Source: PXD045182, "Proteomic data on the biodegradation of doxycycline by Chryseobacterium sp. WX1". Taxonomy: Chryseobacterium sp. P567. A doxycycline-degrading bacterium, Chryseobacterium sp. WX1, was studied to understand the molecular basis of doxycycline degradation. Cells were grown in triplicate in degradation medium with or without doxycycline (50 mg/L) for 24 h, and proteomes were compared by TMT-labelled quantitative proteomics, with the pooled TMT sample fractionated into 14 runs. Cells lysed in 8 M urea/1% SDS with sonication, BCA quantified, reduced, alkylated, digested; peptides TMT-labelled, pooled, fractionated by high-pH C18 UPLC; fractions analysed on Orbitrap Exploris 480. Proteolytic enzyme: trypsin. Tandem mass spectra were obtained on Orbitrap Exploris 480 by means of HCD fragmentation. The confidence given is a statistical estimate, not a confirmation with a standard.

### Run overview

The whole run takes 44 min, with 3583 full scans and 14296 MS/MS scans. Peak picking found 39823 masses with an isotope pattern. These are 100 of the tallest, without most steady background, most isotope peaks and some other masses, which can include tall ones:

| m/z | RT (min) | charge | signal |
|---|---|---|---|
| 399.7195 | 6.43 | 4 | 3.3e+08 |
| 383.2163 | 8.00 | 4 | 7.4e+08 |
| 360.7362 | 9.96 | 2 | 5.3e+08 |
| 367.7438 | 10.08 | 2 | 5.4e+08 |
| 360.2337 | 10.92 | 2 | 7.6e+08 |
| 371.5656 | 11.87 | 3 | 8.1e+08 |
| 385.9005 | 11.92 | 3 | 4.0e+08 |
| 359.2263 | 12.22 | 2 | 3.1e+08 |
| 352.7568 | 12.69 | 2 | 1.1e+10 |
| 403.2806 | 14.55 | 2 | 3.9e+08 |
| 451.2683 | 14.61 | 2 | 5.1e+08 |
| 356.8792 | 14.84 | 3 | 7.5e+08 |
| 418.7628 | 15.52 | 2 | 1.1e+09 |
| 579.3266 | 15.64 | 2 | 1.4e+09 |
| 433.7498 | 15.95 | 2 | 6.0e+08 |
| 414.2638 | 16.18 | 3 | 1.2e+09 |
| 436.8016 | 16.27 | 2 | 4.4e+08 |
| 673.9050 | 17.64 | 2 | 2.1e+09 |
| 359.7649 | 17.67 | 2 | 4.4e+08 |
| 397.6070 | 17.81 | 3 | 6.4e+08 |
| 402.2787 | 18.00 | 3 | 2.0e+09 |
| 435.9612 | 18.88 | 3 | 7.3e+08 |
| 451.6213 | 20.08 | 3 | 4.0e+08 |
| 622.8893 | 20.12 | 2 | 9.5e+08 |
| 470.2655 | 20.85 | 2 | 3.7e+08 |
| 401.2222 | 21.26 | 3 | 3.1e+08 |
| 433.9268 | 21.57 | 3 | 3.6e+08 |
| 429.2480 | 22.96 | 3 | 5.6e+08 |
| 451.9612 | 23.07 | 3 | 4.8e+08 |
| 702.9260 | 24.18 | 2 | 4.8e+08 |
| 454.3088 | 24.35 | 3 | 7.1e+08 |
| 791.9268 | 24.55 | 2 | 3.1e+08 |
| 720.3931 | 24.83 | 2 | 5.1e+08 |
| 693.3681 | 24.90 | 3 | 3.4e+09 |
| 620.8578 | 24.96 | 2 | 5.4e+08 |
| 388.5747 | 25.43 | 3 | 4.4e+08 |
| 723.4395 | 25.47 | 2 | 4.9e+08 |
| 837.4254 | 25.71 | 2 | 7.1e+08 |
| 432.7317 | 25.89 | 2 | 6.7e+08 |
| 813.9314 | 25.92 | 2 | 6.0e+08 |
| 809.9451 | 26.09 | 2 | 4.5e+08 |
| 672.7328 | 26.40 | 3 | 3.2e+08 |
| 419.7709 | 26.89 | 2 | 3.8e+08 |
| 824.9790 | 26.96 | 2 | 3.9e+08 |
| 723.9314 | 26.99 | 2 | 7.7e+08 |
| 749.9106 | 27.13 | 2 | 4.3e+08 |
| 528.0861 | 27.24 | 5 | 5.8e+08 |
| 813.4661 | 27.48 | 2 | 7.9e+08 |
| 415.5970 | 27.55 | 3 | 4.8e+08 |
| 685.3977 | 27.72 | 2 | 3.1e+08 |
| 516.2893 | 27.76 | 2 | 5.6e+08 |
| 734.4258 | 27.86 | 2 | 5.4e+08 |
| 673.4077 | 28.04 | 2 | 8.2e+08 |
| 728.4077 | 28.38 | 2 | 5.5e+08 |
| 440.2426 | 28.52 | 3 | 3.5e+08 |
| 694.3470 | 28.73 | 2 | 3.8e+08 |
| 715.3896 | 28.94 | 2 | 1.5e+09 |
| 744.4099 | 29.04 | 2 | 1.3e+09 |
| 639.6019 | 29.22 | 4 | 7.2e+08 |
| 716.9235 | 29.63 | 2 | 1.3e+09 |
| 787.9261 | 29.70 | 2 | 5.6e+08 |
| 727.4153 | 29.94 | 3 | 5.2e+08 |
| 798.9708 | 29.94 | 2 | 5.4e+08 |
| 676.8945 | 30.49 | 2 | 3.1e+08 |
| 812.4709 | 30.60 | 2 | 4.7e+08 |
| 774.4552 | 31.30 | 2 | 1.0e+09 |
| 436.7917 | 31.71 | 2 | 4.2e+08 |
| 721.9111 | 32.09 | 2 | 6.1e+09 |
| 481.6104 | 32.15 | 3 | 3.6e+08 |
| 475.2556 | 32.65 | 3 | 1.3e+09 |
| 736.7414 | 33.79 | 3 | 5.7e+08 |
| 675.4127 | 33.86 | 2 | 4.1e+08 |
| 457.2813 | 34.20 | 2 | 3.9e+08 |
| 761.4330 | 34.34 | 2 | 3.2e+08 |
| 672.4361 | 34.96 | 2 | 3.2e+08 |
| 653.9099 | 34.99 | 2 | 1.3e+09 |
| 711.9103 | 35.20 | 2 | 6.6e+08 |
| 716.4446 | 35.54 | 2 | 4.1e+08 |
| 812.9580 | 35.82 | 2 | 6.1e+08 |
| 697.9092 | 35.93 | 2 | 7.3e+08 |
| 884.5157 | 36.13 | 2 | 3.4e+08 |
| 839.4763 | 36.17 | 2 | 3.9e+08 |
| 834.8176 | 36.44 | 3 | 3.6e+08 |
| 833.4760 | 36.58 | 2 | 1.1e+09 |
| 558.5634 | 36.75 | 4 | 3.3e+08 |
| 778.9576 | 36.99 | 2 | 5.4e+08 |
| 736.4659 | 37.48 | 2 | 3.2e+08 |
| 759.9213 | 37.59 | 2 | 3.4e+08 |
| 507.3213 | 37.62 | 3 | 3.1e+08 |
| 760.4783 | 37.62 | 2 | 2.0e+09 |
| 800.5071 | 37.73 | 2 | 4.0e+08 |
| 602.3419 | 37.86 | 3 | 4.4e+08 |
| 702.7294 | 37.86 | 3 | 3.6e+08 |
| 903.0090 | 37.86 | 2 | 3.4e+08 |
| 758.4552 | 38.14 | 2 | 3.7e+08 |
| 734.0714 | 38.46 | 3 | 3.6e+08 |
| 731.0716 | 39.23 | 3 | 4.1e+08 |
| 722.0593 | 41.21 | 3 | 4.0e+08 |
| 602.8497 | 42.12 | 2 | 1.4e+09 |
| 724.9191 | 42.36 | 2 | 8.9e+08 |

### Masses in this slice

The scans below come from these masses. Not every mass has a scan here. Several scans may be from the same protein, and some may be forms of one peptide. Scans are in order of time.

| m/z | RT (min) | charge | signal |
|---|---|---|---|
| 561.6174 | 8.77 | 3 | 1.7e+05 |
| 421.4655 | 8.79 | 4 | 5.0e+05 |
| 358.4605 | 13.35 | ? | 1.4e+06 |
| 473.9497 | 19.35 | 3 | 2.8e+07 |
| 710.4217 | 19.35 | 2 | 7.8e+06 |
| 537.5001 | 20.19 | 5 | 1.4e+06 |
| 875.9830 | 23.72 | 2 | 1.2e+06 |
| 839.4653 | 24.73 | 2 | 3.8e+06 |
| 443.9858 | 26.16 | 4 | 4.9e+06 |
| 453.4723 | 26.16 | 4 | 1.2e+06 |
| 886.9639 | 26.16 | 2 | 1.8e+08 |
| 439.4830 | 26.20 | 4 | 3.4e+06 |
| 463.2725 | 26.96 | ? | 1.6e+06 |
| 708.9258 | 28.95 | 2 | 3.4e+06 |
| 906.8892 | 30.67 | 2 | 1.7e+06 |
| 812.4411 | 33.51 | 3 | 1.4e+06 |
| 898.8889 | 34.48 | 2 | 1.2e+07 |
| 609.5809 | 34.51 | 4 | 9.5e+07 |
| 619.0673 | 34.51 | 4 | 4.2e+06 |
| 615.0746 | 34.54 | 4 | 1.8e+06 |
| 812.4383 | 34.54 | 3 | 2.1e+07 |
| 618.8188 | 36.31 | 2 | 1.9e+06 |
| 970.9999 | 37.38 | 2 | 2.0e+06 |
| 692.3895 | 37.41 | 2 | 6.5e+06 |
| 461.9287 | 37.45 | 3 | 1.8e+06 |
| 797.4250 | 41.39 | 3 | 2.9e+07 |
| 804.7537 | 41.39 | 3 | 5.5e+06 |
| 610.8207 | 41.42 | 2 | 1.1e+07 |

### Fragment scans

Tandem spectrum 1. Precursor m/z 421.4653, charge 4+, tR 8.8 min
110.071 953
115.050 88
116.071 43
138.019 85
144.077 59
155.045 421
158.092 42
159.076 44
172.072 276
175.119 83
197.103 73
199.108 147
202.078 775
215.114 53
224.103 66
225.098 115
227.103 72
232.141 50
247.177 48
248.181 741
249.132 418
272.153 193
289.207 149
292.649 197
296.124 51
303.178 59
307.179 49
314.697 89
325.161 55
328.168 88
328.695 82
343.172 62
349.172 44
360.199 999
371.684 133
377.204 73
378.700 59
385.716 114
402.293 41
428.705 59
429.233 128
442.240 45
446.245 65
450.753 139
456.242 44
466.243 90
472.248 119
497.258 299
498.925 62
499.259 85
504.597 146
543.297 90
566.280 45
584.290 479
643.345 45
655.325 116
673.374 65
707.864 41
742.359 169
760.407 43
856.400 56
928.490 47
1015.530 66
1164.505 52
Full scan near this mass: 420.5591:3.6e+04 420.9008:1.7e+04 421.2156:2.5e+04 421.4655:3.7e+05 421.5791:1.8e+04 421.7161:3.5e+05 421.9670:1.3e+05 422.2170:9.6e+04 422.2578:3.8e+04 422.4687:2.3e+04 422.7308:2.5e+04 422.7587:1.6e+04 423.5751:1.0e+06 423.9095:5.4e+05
Ions assigned: {"y1": 175.119, "y2": 232.141, "y3": 303.178, "y4": 360.199, "y5": 497.258, "y5++": 249.132, "y6": 584.290, "y6++": 292.649, "y7": 655.325, "y7++": 328.168, "y8": 742.359, "y8++": 371.684, "y9": 856.400, "y9++": 428.705, "y1-NH3": 158.092, "y2-NH3": 215.114, "y4-NH3": 343.172, "y6-H2O": 566.280, "internal SA": 159.076, "internal SH-CO": 197.103, "internal PE-CO": 199.108, "internal SH": 225.098, "internal PE": 227.103, "immonium H": 110.071}
Call: [TMT6plex]-GNPESLNSASHGAGR
Chance of being right: 0.99

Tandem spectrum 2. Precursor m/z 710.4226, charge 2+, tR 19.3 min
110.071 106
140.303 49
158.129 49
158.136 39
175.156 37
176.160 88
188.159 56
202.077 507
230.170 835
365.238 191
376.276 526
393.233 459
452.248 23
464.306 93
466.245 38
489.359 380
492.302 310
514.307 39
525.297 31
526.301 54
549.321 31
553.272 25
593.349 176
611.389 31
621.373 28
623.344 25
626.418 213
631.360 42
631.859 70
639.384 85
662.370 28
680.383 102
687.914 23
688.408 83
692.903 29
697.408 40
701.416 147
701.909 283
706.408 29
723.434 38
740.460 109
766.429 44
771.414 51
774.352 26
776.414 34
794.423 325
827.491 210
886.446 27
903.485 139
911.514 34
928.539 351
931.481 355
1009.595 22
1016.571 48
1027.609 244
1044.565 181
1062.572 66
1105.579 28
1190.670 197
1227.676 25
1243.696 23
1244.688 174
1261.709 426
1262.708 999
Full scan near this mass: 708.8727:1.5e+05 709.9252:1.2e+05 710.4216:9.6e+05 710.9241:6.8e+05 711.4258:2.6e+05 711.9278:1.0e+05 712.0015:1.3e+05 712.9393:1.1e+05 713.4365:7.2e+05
Ions assigned: {"y1": 376.276, "y2": 489.359, "y3": 626.418, "y4": 740.460, "y5": 827.491, "y6": 928.539, "y7": 1027.609, "y7++": 514.307, "b1": 393.233, "b2": 492.302, "b3": 593.349, "b4": 680.383, "b5": 794.423, "b6": 931.481, "b6++": 466.245, "b7": 1044.565, "y4-NH3": 723.434, "y6-NH3": 911.514, "y7-H2O": 1009.595, "b4-H2O": 662.370, "b5-H2O": 776.414, "a1": 365.238, "a2": 464.306, "a5": 766.429, "a6": 903.485, "a7": 1016.571, "p-H2O++": 701.416, "p-NH3++": 701.909, "immonium H": 110.071, "tag ion": 230.170}
Call: [TMT6plex]-YVTSNHLK[TMT6plex]
Chance of being right: 0.99

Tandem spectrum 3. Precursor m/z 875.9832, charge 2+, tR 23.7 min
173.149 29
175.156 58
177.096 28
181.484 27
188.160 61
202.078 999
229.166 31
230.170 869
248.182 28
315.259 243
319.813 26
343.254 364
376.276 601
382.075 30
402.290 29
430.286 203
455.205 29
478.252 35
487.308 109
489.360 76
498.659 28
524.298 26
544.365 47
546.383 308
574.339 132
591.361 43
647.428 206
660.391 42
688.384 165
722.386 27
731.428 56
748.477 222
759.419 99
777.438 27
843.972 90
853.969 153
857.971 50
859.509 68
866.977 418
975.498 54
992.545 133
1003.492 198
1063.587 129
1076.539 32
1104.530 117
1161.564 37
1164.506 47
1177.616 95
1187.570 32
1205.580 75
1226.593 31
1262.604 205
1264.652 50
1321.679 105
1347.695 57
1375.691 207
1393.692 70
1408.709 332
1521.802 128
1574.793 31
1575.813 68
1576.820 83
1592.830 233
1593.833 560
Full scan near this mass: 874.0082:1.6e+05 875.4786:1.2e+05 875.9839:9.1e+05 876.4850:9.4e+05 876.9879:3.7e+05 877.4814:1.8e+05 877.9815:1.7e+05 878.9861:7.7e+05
Ions assigned: {"y1": 376.276, "y2": 489.360, "y3": 546.383, "y4": 647.428, "y5": 748.477, "y7": 992.545, "y8": 1063.587, "y9": 1177.616, "y10": 1264.652, "y11": 1321.679, "y12": 1408.709, "b1": 343.254, "b2": 430.286, "b3": 487.308, "b4": 574.339, "b5": 688.384, "b6": 759.419, "b8": 1003.492, "b9": 1104.530, "b10": 1205.580, "b11": 1262.604, "b12": 1375.691, "y6-H2O": 859.509, "b10-H2O": 1187.570, "a1": 315.259, "a2": 402.290, "a5": 660.391, "a6": 731.428, "a8": 975.498, "a9": 1076.539, "a12": 1347.695, "p-H2O++": 866.977, "tag ion": 230.170}
Call: [TMT6plex]-LSGSNADETTGIK[TMT6plex]
Chance of being right: 0.99

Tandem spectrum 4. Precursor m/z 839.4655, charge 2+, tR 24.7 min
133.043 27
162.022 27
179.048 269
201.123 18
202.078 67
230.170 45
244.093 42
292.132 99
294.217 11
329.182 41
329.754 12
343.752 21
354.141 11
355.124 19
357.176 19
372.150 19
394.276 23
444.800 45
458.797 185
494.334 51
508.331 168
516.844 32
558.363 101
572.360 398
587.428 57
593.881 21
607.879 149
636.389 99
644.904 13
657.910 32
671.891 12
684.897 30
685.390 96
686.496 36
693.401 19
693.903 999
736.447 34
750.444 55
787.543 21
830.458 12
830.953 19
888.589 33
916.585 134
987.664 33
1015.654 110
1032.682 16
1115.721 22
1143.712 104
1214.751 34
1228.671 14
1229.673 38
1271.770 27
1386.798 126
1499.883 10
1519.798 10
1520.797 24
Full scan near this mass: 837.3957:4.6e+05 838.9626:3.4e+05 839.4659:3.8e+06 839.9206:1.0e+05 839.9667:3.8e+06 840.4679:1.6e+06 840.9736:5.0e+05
Ions assigned: {"y1": 179.048, "y2": 292.132, "b1": 587.428, "b2": 686.496, "b3": 787.543, "b4": 916.585, "b5": 1015.654, "b5++": 508.331, "b6": 1143.712, "b6++": 572.360, "b7": 1214.751, "b7++": 607.879, "b8": 1271.770, "b8++": 636.389, "b9": 1386.798, "b9++": 693.903, "b10": 1499.883, "b10++": 750.444, "b9-H2O++": 684.897, "b9-NH3++": 685.390, "a4": 888.589, "a5": 987.664, "a6": 1115.721, "p-H2O++": 830.458, "p-NH3++": 830.953, "internal VT": 201.123, "internal AGD": 244.093, "internal EVQ": 357.176, "internal QAGD": 372.150, "immonium C(cam)": 133.043, "tag ion": 230.170}
Call: [TMT6plex]-K[TMT6plex]VTEVQAGDIC[Carbamidomethyl]
Chance of being right: 0.99

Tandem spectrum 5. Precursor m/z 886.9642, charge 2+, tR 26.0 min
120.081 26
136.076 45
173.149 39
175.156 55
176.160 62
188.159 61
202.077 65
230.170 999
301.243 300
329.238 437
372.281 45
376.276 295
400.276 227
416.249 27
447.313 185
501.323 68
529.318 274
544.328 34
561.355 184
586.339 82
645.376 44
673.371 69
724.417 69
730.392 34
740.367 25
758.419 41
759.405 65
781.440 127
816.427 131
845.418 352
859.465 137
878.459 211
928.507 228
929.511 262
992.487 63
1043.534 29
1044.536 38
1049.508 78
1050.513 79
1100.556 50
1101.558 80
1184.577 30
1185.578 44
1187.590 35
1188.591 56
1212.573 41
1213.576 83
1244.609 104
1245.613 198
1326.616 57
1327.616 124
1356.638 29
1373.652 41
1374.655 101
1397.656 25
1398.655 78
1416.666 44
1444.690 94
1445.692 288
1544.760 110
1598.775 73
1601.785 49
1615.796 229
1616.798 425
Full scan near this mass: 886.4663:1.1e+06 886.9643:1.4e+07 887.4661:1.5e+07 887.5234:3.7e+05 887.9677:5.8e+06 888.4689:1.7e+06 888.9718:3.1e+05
Ions assigned: {"y1": 376.276, "y2": 447.313, "y3": 561.355, "y4": 724.417, "y5": 781.440, "y6": 928.507, "y7": 1043.534, "y8": 1100.556, "y9": 1187.590, "y10": 1244.609, "y11": 1373.652, "y12": 1444.690, "b1": 329.238, "b2": 400.276, "b3": 529.318, "b4": 586.339, "b5": 673.371, "b6": 730.392, "b7": 845.418, "b8": 992.487, "b9": 1049.508, "b10": 1212.573, "b11": 1326.616, "b12": 1397.656, "y3-NH3": 544.328, "a1": 301.243, "a2": 372.281, "a3": 501.323, "a5": 645.376, "a10": 1184.577, "p-NH3++": 878.459, "immonium F": 120.081, "immonium Y": 136.076, "tag ion": 230.170, "y6 isotope": 929.511, "b9 isotope": 1050.513}
Call: [TMT6plex]-VAEGSGDFGYNAK[TMT6plex]
Chance of being right: 0.99

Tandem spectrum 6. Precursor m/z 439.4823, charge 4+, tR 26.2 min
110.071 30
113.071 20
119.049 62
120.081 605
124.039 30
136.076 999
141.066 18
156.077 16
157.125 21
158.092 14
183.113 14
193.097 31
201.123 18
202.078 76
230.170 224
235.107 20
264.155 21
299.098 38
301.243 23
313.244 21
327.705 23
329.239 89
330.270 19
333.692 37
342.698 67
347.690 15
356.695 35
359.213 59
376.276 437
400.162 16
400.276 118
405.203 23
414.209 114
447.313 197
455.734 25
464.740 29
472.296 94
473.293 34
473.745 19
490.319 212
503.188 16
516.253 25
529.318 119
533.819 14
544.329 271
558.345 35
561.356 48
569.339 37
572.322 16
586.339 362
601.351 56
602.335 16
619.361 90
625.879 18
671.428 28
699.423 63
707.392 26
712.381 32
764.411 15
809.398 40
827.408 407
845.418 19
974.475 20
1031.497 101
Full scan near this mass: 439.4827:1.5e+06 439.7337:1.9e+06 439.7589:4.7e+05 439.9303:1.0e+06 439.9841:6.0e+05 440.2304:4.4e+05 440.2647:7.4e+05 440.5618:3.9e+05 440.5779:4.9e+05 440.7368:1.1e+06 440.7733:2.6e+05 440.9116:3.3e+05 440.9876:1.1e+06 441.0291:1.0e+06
Compared with scan 5, this peptide measures about 18.01 Da lighter. The peaks in common include that scan's b1, b2, b3, b4, y1, y2 and y3. Moved by the same mass: that scan's b6 to 712.381, b7 to 827.408, b8 to 974.475, b9 to 1031.497.
Ions assigned: {"y1": 376.276, "y2": 447.313, "y3": 561.356, "b1": 329.239, "b2": 400.276, "b3": 529.318, "b4": 586.339, "b6": 712.381, "b7": 827.408, "b8": 974.475, "b9": 1031.497, "y3-NH3": 544.329, "y4-NH3": 707.392, "y5-NH3": 764.411, "b7-H2O": 809.398, "a1": 301.243, "a4": 558.345, "internal GS[Dehydrated]GD": 299.098, "immonium F": 120.081, "immonium Y": 136.076, "tag ion": 230.170}
Call: [TMT6plex]-VAEGS[Dehydrated]GDFGYNAK[TMT6plex]
Chance of being right: 0.80
Also possible: [TMT6plex]-VAEGSGD[Dehydrated]FGYNAK[TMT6plex] (0.05)

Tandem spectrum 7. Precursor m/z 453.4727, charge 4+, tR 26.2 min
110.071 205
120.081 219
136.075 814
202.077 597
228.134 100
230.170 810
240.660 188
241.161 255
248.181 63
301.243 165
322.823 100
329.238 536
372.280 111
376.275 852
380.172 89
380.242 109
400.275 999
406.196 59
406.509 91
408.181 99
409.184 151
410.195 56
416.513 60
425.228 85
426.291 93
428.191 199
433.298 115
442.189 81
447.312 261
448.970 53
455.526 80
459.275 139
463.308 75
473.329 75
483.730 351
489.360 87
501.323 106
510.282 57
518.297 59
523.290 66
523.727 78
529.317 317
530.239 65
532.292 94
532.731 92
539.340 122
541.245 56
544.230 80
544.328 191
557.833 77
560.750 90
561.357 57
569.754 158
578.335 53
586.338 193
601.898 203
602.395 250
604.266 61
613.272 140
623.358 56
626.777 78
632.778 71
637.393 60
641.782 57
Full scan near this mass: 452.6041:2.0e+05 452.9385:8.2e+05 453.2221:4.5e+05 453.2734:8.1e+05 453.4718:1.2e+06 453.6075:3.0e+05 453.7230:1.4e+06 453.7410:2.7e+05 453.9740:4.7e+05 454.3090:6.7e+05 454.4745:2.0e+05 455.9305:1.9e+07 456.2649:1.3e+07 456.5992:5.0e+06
Ions assigned: none
Call: no reliable match

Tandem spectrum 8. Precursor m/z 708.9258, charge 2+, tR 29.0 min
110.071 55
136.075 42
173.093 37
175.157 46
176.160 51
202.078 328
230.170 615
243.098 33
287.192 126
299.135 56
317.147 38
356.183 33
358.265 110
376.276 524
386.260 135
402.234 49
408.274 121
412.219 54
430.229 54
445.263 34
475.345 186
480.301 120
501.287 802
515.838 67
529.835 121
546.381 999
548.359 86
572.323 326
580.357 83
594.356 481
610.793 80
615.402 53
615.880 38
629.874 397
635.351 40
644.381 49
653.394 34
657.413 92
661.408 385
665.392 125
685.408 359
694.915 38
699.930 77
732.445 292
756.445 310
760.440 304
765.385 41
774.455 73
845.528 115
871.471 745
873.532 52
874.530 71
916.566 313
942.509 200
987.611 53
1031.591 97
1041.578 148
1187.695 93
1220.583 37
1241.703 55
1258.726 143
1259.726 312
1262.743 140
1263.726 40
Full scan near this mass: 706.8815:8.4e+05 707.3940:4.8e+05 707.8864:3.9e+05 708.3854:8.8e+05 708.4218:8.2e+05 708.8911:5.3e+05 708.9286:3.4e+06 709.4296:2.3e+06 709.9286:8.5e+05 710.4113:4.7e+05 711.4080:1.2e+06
Ions assigned: {"y1": 376.276, "y2": 475.345, "y3": 546.381, "y4": 661.408, "y5": 732.445, "y6": 845.528, "y7": 916.566, "y8": 1031.591, "b1": 287.192, "b2": 386.260, "b3": 501.287, "b4": 572.323, "b5": 685.408, "b6": 756.445, "b7": 871.471, "b8": 942.509, "b9": 1041.578, "y4-NH3": 644.381, "a2": 358.265, "a5": 657.413, "tag ion": 230.170}
Call: [TMT6plex]-GVDALAN[Deamidated]AVK[TMT6plex]
Chance of being right: 0.99

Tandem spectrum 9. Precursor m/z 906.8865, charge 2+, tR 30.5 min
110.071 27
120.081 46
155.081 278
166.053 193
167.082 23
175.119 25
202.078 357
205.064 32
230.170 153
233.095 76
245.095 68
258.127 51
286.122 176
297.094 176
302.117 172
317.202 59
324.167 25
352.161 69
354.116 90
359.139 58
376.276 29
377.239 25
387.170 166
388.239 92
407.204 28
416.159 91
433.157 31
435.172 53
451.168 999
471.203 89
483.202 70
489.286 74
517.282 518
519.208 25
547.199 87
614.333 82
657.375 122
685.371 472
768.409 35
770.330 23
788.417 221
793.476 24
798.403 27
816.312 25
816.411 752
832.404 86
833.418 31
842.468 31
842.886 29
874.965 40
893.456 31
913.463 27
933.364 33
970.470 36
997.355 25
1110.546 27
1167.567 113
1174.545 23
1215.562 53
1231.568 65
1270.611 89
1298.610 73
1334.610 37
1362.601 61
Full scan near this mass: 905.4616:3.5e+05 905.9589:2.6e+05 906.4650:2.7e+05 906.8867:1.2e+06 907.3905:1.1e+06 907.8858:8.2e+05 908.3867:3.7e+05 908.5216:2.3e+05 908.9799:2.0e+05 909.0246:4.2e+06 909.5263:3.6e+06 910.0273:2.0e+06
Ions assigned: {"y1": 166.053, "y2": 297.094, "y3": 354.116, "y4": 451.168, "y10": 997.355, "b1": 317.202, "b2": 388.239, "b3": 517.282, "b4": 614.333, "b5": 685.371, "b6": 816.411, "b7": 913.463, "b10": 1174.545, "b11": 1231.568, "b12": 1362.601, "y2-CH4SO": 233.095, "y4-CH4SO": 387.170, "y4-H2O": 433.157, "y10-CH4SO": 933.364, "b6-H2O": 798.403, "b10-CH4SO": 1110.546, "b11-CH4SO": 1167.567, "b12-CH4SO": 1298.610, "a3": 489.286, "a5": 657.375, "a6": 788.417, "a12": 1334.610, "internal PG": 155.081, "internal M[Oxidation]G": 205.064, "internal PM[Oxidation]": 245.095, "internal GMP": 286.122, "internal PM[Oxidation]G": 302.117, "internal PM[Oxidation]GG": 359.139, "internal PM[Oxidation]GGG": 416.159, "internal PM[Oxidation]GGGM": 547.199, "tag ion": 230.170}
Call: [TMT6plex]-SAEPAMPM[Oxidation]GGGMPGMM[Oxidation]
Chance of being right: 0.90
Also possible: [TMT6plex]-SAEPAMPM[Oxidation]GGGMPGM[Oxidation]M (0.05)

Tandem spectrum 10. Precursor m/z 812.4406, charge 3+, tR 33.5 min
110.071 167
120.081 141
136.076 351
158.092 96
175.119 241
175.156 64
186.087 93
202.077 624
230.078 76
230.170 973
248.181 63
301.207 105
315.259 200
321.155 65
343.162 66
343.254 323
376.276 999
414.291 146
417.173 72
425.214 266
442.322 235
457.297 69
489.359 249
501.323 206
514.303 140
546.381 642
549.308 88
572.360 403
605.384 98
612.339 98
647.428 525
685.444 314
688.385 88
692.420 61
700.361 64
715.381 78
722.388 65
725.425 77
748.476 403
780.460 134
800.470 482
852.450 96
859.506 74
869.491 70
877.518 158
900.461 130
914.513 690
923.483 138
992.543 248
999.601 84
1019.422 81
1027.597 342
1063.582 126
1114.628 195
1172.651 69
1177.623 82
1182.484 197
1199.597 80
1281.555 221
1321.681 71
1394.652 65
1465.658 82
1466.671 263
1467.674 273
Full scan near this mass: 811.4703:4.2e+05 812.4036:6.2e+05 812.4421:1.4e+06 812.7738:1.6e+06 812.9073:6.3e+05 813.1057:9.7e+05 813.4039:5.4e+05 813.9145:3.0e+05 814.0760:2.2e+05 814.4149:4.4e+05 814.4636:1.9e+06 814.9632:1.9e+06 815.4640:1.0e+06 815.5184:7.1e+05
Relative to scan 3, this peptide measures about 684.35 Da heavier. Shared peaks include that scan's y2, y3, y4, y5, y7, y8, y9 and y11. Moved by the same mass: that scan's b1 to 1027.597 (b8 here), b2 to 1114.628 (b9 here).
Ions assigned: {"y1": 376.276, "y2": 489.359, "y3": 546.381, "y4": 647.428, "y5": 748.476, "y6": 877.518, "y7": 992.543, "y8": 1063.582, "y9": 1177.623, "y11": 1321.681, "b1": 301.207, "b2": 414.291, "b3": 501.323, "b4": 572.360, "b5": 685.444, "b6": 800.470, "b7": 914.513, "b8": 1027.597, "b9": 1114.628, "y6-H2O": 859.506, "a8": 999.601, "internal NA-CO": 158.092, "internal NA": 186.087, "internal DN": 230.078, "internal LDN": 343.162, "tag ion": 230.170}
Call: [TMT6plex]-AISALDNLSGSNADETTGIK[TMT6plex]
Chance of being right: 0.99

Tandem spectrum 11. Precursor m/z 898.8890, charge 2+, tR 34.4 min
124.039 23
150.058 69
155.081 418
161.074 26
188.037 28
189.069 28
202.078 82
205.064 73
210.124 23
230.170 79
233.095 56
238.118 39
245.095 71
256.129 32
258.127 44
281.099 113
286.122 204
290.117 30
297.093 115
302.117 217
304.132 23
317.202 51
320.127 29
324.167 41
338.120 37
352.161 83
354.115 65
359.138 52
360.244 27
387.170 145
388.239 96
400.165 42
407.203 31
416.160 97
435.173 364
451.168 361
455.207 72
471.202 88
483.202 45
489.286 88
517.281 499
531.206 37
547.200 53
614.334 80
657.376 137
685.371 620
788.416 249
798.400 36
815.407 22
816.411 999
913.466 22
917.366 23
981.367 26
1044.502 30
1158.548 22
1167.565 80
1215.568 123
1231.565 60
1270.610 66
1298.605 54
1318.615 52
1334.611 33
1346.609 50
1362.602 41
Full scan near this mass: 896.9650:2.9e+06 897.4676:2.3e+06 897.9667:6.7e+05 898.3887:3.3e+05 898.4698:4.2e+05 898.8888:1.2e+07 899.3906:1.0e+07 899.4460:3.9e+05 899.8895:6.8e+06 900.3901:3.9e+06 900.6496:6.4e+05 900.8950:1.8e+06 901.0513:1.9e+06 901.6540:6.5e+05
Ions assigned: {"y1": 150.058, "y2": 281.099, "y3": 338.120, "y4": 435.173, "y10": 981.367, "b1": 317.202, "b2": 388.239, "b3": 517.281, "b4": 614.334, "b5": 685.371, "b6": 816.411, "b7": 913.466, "b8": 1044.502, "b10": 1158.548, "b11": 1215.568, "b12": 1362.602, "y10-CH4SO": 917.366, "b6-H2O": 798.400, "b12-CH4SO": 1298.605, "a2": 360.244, "a3": 489.286, "a5": 657.376, "a6": 788.416, "a12": 1334.611, "internal PG": 155.081, "internal MG-CO": 161.074, "internal MG": 189.069, "internal GM[Oxidation]": 205.064, "internal M[Oxidation]P": 245.095, "internal PMG": 286.122, "internal GM[Oxidation]P": 302.117, "internal GGM[Oxidation]P": 359.138, "internal PMGGG": 400.165, "internal PMGGGM[Oxidation]": 547.200, "tag ion": 230.170}
Call: [TMT6plex]-SAEPAMPMGGGM[Oxidation]PGMM
Chance of being right: 0.50
Also possible: [TMT6plex]-SAEPAMPMGGGMPGM[Oxidation]M (0.50)

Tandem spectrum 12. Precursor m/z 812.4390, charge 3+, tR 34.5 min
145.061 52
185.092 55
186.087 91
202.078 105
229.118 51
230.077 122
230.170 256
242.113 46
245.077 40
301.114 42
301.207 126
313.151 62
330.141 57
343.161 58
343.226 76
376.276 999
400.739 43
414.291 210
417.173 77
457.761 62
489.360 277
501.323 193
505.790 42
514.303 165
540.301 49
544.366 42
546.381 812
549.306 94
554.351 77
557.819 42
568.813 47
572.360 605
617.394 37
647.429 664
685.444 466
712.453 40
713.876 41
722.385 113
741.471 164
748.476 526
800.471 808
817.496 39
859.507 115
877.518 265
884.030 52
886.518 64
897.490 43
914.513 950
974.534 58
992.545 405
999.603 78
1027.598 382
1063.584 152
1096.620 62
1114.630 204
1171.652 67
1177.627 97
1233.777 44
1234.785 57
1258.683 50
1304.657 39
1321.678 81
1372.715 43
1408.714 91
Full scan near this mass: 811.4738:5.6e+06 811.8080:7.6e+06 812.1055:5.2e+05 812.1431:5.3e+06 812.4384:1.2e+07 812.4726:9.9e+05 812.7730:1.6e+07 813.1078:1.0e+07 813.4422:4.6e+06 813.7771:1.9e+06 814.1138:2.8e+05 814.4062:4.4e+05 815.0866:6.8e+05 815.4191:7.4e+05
Same precursor as scan 10. The peaks in common include that scan's y3, y4, y5, y6, y7, y8, y9 and y11.
Ions assigned: {"y1": 376.276, "y2": 489.360, "y3": 546.381, "y4": 647.429, "y5": 748.476, "y6": 877.518, "y7": 992.545, "y8": 1063.584, "y9": 1177.627, "y11": 1321.678, "y12": 1408.714, "b1": 301.207, "b2": 414.291, "b3": 501.323, "b4": 572.360, "b5": 685.444, "b6": 800.471, "b7": 914.513, "b8": 1027.598, "b9": 1114.630, "b10": 1171.652, "b11": 1258.683, "b12": 1372.715, "y6-H2O": 859.507, "y7-H2O": 974.534, "y11-NH3": 1304.657, "b4-H2O": 554.351, "b7-NH3": 897.490, "b9-H2O": 1096.620, "a4": 544.366, "a7": 886.518, "a8": 999.603, "internal SG": 145.061, "internal NA": 186.087, "internal LD": 229.118, "internal DN": 230.077, "internal DE": 245.077, "internal NAD": 301.114, "internal GSNA": 330.141, "internal LDN": 343.161, "tag ion": 230.170}
Call: [TMT6plex]-AISALDNLSGSNADETTGIK[TMT6plex]
Chance of being right: 0.99

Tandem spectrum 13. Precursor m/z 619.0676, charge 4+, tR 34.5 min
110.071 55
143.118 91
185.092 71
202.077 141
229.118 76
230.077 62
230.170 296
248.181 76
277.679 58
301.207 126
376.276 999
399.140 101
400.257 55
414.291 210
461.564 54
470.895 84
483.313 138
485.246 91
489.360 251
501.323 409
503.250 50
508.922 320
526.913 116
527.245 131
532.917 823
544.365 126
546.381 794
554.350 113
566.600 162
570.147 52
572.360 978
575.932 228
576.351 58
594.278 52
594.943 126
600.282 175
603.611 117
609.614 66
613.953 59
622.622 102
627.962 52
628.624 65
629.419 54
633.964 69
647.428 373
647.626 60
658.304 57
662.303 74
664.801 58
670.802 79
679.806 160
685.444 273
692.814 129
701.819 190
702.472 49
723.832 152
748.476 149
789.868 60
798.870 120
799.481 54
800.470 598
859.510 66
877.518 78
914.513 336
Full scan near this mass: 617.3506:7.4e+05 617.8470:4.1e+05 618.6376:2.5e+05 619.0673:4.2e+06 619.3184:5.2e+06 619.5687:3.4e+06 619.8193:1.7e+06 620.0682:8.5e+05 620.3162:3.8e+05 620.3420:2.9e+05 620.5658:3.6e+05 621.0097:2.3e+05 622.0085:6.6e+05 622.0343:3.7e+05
Relative to scan 10, this peptide measures about 37.94 Da heavier. Shared peaks include scan 10's b6, b7, y1, y2, y3, y4, y5 and y6.
Ions assigned: {"y1": 376.276, "y2": 489.360, "y3": 546.381, "y4": 647.428, "y5": 748.476, "y6": 877.518, "y12++": 723.832, "b1": 301.207, "b2": 414.291, "b3": 501.323, "b4": 572.360, "b5": 685.444, "b6": 800.470, "b7": 914.513, "y4-H2O": 629.419, "y6-H2O": 859.510, "b3-H2O": 483.313, "b4-H2O": 554.350, "a4": 544.365, "internal LD": 229.118, "internal DN": 230.077, "tag ion": 230.170}
Call: [TMT6plex]-AISALDNLSGSNADETTGIK[TMT6plex] with a calcium ion in place of two protons (+37.947 Da) (unlocalised)
Chance of being right: 0.90

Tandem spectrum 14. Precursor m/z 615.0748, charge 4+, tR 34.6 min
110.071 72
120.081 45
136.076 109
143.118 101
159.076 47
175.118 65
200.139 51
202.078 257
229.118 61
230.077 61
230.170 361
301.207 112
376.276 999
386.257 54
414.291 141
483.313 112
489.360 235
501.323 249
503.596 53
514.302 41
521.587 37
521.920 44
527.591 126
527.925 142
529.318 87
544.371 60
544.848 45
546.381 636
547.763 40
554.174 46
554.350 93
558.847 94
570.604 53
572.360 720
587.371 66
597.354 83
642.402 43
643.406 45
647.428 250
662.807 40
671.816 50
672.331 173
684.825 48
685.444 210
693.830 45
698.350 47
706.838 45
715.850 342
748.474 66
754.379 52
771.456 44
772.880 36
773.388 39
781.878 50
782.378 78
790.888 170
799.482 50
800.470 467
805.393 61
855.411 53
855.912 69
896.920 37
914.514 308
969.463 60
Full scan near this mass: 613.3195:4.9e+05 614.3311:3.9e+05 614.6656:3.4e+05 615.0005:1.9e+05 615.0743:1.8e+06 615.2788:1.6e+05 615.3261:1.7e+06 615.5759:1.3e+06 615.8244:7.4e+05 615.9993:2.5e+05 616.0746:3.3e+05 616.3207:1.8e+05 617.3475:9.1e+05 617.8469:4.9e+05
Compared with scan 10, the neutral mass is about 21.97 Da heavier. Shared peaks include scan 10's b5, b6, b7, y1, y2, y3, y4 and y5.
Ions assigned: {"y1": 376.276, "y2": 489.360, "y3": 546.381, "y4": 647.428, "y5": 748.474, "y11++": 672.331, "y12++": 715.850, "b1": 301.207, "b2": 414.291, "b3": 501.323, "b4": 572.360, "b5": 685.444, "b6": 800.470, "b7": 914.514, "y12-H2O++": 706.838, "b3-H2O": 483.313, "b4-H2O": 554.350, "internal SA": 159.076, "internal LD": 229.118, "internal DN": 230.077, "tag ion": 230.170}
Call: [TMT6plex]-AISALDNLSGSNADETTGIK[TMT6plex] plus a sodium ion in place of a proton (+21.982 Da), site not determined
Chance of being right: 0.90

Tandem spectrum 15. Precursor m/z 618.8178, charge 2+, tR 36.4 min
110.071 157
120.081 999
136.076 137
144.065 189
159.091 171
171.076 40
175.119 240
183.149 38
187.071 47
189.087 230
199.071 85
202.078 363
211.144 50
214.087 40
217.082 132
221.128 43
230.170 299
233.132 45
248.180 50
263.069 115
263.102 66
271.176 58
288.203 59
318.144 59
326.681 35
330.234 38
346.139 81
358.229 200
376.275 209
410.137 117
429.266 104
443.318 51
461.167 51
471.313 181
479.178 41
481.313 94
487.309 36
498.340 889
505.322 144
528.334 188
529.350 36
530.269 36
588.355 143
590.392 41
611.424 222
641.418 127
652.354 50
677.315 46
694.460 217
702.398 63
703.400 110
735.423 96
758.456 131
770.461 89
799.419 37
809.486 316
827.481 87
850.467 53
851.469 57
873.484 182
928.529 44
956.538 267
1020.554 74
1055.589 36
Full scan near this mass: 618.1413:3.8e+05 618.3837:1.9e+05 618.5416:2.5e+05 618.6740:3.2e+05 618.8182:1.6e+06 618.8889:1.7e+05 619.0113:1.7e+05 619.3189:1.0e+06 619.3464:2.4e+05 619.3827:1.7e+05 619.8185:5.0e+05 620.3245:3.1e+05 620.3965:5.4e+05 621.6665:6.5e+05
Ions assigned: {"y1": 175.119, "y2": 288.203, "y4": 498.340, "y5": 611.424, "y6": 758.456, "y7": 873.484, "y8": 1020.554, "b2": 217.082, "b4": 479.178, "y2-NH3": 271.176, "y4-NH3": 481.313, "y6-CH4SO": 694.460, "y7-CH4SO": 809.486, "b2-H2O": 199.071, "b3-H2O": 346.139, "b4-H2O": 461.167, "a2": 189.087, "internal IP-CO": 183.149, "internal IP": 211.144, "internal DM[Oxidation]": 263.069, "internal FD": 263.102, "internal FDM[Oxidation]": 410.137, "immonium F": 120.081}
Call: DTFDM[Oxidation]IPILR
Chance of being right: 0.99

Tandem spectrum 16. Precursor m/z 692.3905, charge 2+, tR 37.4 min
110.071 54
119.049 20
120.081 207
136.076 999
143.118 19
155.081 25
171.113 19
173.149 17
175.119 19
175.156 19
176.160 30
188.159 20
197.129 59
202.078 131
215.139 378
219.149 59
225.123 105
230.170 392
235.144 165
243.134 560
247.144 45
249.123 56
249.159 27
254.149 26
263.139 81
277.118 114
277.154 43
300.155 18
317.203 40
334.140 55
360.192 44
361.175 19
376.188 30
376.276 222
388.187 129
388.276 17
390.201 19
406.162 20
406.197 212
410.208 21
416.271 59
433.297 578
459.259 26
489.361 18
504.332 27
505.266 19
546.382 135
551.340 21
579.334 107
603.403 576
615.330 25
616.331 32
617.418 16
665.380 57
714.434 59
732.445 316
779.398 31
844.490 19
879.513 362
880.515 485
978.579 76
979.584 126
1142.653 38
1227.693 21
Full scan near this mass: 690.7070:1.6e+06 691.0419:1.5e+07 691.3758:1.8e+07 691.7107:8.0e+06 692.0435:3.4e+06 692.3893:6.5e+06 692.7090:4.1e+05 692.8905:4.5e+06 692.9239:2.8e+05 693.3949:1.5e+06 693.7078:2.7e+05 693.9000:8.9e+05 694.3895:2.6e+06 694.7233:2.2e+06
Ions assigned: {"y1": 376.276, "y2": 433.297, "y3": 546.382, "y4": 603.403, "y5": 732.445, "y6": 879.513, "y7": 978.579, "b2": 243.134, "b3": 406.197, "b4": 505.266, "y2-NH3": 416.271, "y5-H2O": 714.434, "b2-H2O": 225.123, "b3-H2O": 388.187, "a2": 215.139, "internal GL-CO": 143.118, "internal GL": 171.113, "internal VF-CO": 219.149, "internal YV-CO": 235.144, "internal VF": 247.144, "internal FE-CO": 249.123, "internal LY-CO": 249.159, "internal YV": 263.139, "internal FE": 277.118, "internal LY": 277.154, "internal EGL": 300.155, "internal FEG": 334.140, "internal VFE": 376.188, "internal YVF": 410.208, "immonium F": 120.081, "immonium Y": 136.076, "tag ion": 230.170}
Call: ELYVFEGLGK[TMT6plex]
Chance of being right: 0.99

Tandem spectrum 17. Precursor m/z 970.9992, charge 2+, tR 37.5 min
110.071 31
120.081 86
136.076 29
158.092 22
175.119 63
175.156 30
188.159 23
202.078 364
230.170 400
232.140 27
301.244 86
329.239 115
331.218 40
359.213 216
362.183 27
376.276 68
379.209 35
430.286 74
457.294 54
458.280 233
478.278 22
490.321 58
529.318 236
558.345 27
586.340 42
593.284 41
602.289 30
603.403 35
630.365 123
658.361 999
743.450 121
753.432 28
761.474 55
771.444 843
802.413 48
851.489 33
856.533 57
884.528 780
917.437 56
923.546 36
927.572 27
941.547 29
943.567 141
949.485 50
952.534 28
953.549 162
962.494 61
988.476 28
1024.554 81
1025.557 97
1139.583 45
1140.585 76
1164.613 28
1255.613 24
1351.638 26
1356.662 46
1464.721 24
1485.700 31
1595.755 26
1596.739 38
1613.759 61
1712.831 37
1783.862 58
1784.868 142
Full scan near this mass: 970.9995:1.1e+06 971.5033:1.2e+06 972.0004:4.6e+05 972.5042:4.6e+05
Ions assigned: {"y1": 175.119, "y2": 232.140, "y3": 379.209, "y4": 478.278, "y9": 1024.554, "y10": 1139.583, "b1": 329.239, "b2": 458.280, "b3": 586.340, "b5": 802.413, "b6": 917.437, "b7": 988.476, "y1-NH3": 158.092, "y3-NH3": 362.183, "a1": 301.244, "a2": 430.286, "a3": 558.345, "p-NH3++": 962.494, "immonium F": 120.081, "tag ion": 230.170, "y9 isotope": 1025.557}
Call: [TMT6plex]-VQ[Deamidated]QTDDANTFLVFGR
Chance of being right: 0.80
Also possible: [TMT6plex]-VQQ[Deamidated]TDDANTFLVFGR (0.20)

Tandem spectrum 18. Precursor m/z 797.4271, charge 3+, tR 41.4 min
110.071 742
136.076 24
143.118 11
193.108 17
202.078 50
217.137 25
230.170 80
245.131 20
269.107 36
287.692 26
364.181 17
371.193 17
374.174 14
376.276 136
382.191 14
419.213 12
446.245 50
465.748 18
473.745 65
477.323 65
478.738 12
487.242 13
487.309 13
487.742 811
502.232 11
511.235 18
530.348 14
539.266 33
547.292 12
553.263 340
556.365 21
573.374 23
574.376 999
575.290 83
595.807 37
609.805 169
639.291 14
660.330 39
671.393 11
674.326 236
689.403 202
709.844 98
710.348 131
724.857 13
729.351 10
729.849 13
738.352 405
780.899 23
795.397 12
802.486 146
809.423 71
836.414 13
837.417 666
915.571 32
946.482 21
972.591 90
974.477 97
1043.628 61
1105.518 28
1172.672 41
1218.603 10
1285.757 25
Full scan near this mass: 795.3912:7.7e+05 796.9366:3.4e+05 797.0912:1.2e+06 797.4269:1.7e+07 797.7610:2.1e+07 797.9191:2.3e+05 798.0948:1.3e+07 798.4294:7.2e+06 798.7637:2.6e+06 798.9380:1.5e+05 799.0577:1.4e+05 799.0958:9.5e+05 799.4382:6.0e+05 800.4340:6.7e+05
Ions assigned: {"y1": 376.276, "y2": 477.323, "y3": 574.376, "y3++": 287.692, "y4": 689.403, "y5": 802.486, "y6": 915.571, "y7": 972.591, "y8": 1043.628, "y9": 1172.672, "y10": 1285.757, "b2": 446.245, "b3": 575.290, "b4": 738.352, "b5": 837.417, "b6": 974.477, "b6++": 487.742, "b7": 1105.518, "b7++": 553.263, "b8": 1218.603, "b8++": 609.805, "b9++": 674.326, "b10++": 709.844, "y3-H2O": 556.365, "y4-H2O": 671.393, "b6-H2O++": 478.738, "b11-H2O++": 729.351, "a3": 547.292, "a5": 809.423, "a6": 946.482, "internal ML-CO": 217.137, "internal ML": 245.131, "internal HM": 269.107, "internal LEAG": 371.193, "internal MLE": 374.174, "internal HML": 382.191, "internal HMLE": 511.235, "immonium H": 110.071, "immonium Y": 136.076, "tag ion": 230.170, "b10++ isotope": 710.348, "b11-H2O++ isotope": 729.849}
Call: [TMT6plex]-TDEYVHMLEAGIIDPTK[TMT6plex]
Chance of being right: 0.99

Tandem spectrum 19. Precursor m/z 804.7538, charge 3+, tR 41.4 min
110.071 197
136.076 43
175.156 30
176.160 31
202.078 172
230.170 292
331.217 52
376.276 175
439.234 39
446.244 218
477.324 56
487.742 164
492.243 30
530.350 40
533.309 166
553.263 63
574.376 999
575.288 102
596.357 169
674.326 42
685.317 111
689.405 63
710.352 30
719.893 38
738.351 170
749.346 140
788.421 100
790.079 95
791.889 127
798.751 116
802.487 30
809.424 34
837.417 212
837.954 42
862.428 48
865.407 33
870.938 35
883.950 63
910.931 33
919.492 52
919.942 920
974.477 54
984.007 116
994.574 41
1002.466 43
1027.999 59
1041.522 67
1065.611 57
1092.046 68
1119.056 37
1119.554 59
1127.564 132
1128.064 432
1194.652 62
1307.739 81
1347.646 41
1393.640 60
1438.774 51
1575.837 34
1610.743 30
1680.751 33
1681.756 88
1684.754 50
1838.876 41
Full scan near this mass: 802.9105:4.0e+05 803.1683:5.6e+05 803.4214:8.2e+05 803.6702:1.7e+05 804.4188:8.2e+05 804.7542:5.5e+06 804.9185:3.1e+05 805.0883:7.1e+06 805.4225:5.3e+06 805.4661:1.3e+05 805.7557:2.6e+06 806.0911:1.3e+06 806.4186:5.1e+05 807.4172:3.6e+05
Ions assigned: none
Call: not identified

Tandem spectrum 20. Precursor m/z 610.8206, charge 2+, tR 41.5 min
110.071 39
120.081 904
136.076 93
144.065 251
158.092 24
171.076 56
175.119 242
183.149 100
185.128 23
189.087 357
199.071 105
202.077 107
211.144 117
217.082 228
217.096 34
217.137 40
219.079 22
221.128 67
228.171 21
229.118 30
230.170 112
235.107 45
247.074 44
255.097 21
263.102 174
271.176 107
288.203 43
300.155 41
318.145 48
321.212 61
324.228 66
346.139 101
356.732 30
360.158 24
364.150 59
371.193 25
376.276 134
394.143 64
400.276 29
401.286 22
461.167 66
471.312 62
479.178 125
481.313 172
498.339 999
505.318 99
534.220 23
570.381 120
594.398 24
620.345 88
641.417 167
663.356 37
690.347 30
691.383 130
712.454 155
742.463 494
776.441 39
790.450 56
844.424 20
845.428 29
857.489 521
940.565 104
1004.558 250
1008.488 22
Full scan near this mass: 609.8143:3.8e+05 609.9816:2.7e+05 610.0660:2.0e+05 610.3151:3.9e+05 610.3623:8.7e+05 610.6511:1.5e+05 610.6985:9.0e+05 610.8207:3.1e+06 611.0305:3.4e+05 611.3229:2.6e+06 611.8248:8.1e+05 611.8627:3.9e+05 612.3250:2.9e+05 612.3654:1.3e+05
Against scan 15, the neutral mass is about 15.99 Da lighter. Recurring here: that scan's b2, b4, y1, y2 and y4. Shifted by that mass: scan 15's y6 to 742.463, y7 to 857.489, y8 to 1004.558.
Ions assigned: {"y1": 175.119, "y2": 288.203, "y3": 401.286, "y4": 498.339, "y6": 742.463, "y7": 857.489, "y8": 1004.558, "b2": 217.082, "b3": 364.150, "b4": 479.178, "y1-NH3": 158.092, "y2-NH3": 271.176, "y4-NH3": 481.313, "y5-NH3": 594.398, "b2-H2O": 199.071, "b3-H2O": 346.139, "b4-H2O": 461.167, "a2": 189.087, "internal IP-CO": 183.149, "internal IP": 211.144, "internal DM-CO": 219.079, "internal FD-CO": 235.107, "internal DM": 247.074, "internal FD": 263.102, "internal IPI": 324.228, "internal DMI": 360.158, "internal FDM": 394.143, "immonium F": 120.081}
Call: DTFDMIPILR
Chance of being right: 0.99

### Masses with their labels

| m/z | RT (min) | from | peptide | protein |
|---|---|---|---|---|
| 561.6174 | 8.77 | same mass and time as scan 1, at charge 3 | [TMT6plex]-GNPESLNSASHGAGR | 3'-phosphate/5'-hydroxy nucleic acid ligase (A0A411DPA7) |
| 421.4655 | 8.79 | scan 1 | [TMT6plex]-GNPESLNSASHGAGR | 3'-phosphate/5'-hydroxy nucleic acid ligase (A0A411DPA7) |
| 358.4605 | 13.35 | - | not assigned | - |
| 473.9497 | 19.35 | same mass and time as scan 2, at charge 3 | [TMT6plex]-YVTSNHLK[TMT6plex] | typA |
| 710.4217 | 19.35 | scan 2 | [TMT6plex]-YVTSNHLK[TMT6plex] | typA |
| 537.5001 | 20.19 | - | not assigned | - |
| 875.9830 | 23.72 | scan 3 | [TMT6plex]-LSGSNADETTGIK[TMT6plex] | groL |
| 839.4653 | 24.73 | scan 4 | [TMT6plex]-K[TMT6plex]VTEVQAGDIC[Carbamidomethyl] | typA |
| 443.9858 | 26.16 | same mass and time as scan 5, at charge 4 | [TMT6plex]-VAEGSGDFGYNAK[TMT6plex] | groL |
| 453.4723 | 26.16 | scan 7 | not assigned | - |
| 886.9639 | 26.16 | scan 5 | [TMT6plex]-VAEGSGDFGYNAK[TMT6plex] | groL |
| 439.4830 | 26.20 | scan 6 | [TMT6plex]-VAEGS[Dehydrated]GDFGYNAK[TMT6plex] (site uncertain) | groL |
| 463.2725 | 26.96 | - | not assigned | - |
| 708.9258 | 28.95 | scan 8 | [TMT6plex]-GVDALAN[Deamidated]AVK[TMT6plex] | groL |
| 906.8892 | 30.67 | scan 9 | [TMT6plex]-SAEPAMPM[Oxidation]GGGMPGMM[Oxidation] (site uncertain) | groL |
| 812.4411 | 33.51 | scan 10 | [TMT6plex]-AISALDNLSGSNADETTGIK[TMT6plex] | groL |
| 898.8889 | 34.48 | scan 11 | [TMT6plex]-SAEPAMPMGGGM[Oxidation]PGMM (site uncertain) | groL |
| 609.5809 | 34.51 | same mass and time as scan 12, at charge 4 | [TMT6plex]-AISALDNLSGSNADETTGIK[TMT6plex] | groL |
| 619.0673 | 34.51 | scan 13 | [TMT6plex]-AISALDNLSGSNADETTGIK[TMT6plex] with a calcium ion in place of two protons (+37.947 Da) (unlocalised) | groL |
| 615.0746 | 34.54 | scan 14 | [TMT6plex]-AISALDNLSGSNADETTGIK[TMT6plex] + a sodium ion in place of a proton (+21.982 Da) (site open) | groL |
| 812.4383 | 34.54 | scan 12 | [TMT6plex]-AISALDNLSGSNADETTGIK[TMT6plex] | groL |
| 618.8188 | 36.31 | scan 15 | DTFDM[Oxidation]IPILR | 3'-phosphate/5'-hydroxy nucleic acid ligase (A0A411DPA7) |
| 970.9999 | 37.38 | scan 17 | [TMT6plex]-VQ[Deamidated]QTDDANTFLVFGR (site uncertain) | typA |
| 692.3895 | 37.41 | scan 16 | ELYVFEGLGK[TMT6plex] | typA |
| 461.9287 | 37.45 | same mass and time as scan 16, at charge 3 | ELYVFEGLGK[TMT6plex] | typA |
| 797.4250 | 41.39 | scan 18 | [TMT6plex]-TDEYVHMLEAGIIDPTK[TMT6plex] | groL |
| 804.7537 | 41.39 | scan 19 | not assigned | - |
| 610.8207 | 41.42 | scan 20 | DTFDMIPILR | 3'-phosphate/5'-hydroxy nucleic acid ligase (A0A411DPA7) |

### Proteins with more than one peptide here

- Scans 1, 15 and 20: 2 peptides of 3'-phosphate/5'-hydroxy nucleic acid ligase (EU348_13455, A0A411DPA7, Chryseobacterium indologenes). These scans cover residues 197-206 and 381-395 of its 463 residues.
- Scans 2, 4, 16 and 17: 4 peptides of Large ribosomal subunit assembly factor BipA (typA, A0A411DHI4, Chryseobacterium indologenes). These scans cover residues 250-259, 261-271, 322-329 and 344-358 of its 601 residues.
- Scans 3, 5, 6, 8, 9, 10, 11, 12, 13, 14 and 18: 6 peptides of Chaperonin GroEL (groL, A0A411DKB4, Chryseobacterium indologenes). These scans cover residues 18-27, 422-441, 469-498 and 526-541 of its 541 residues.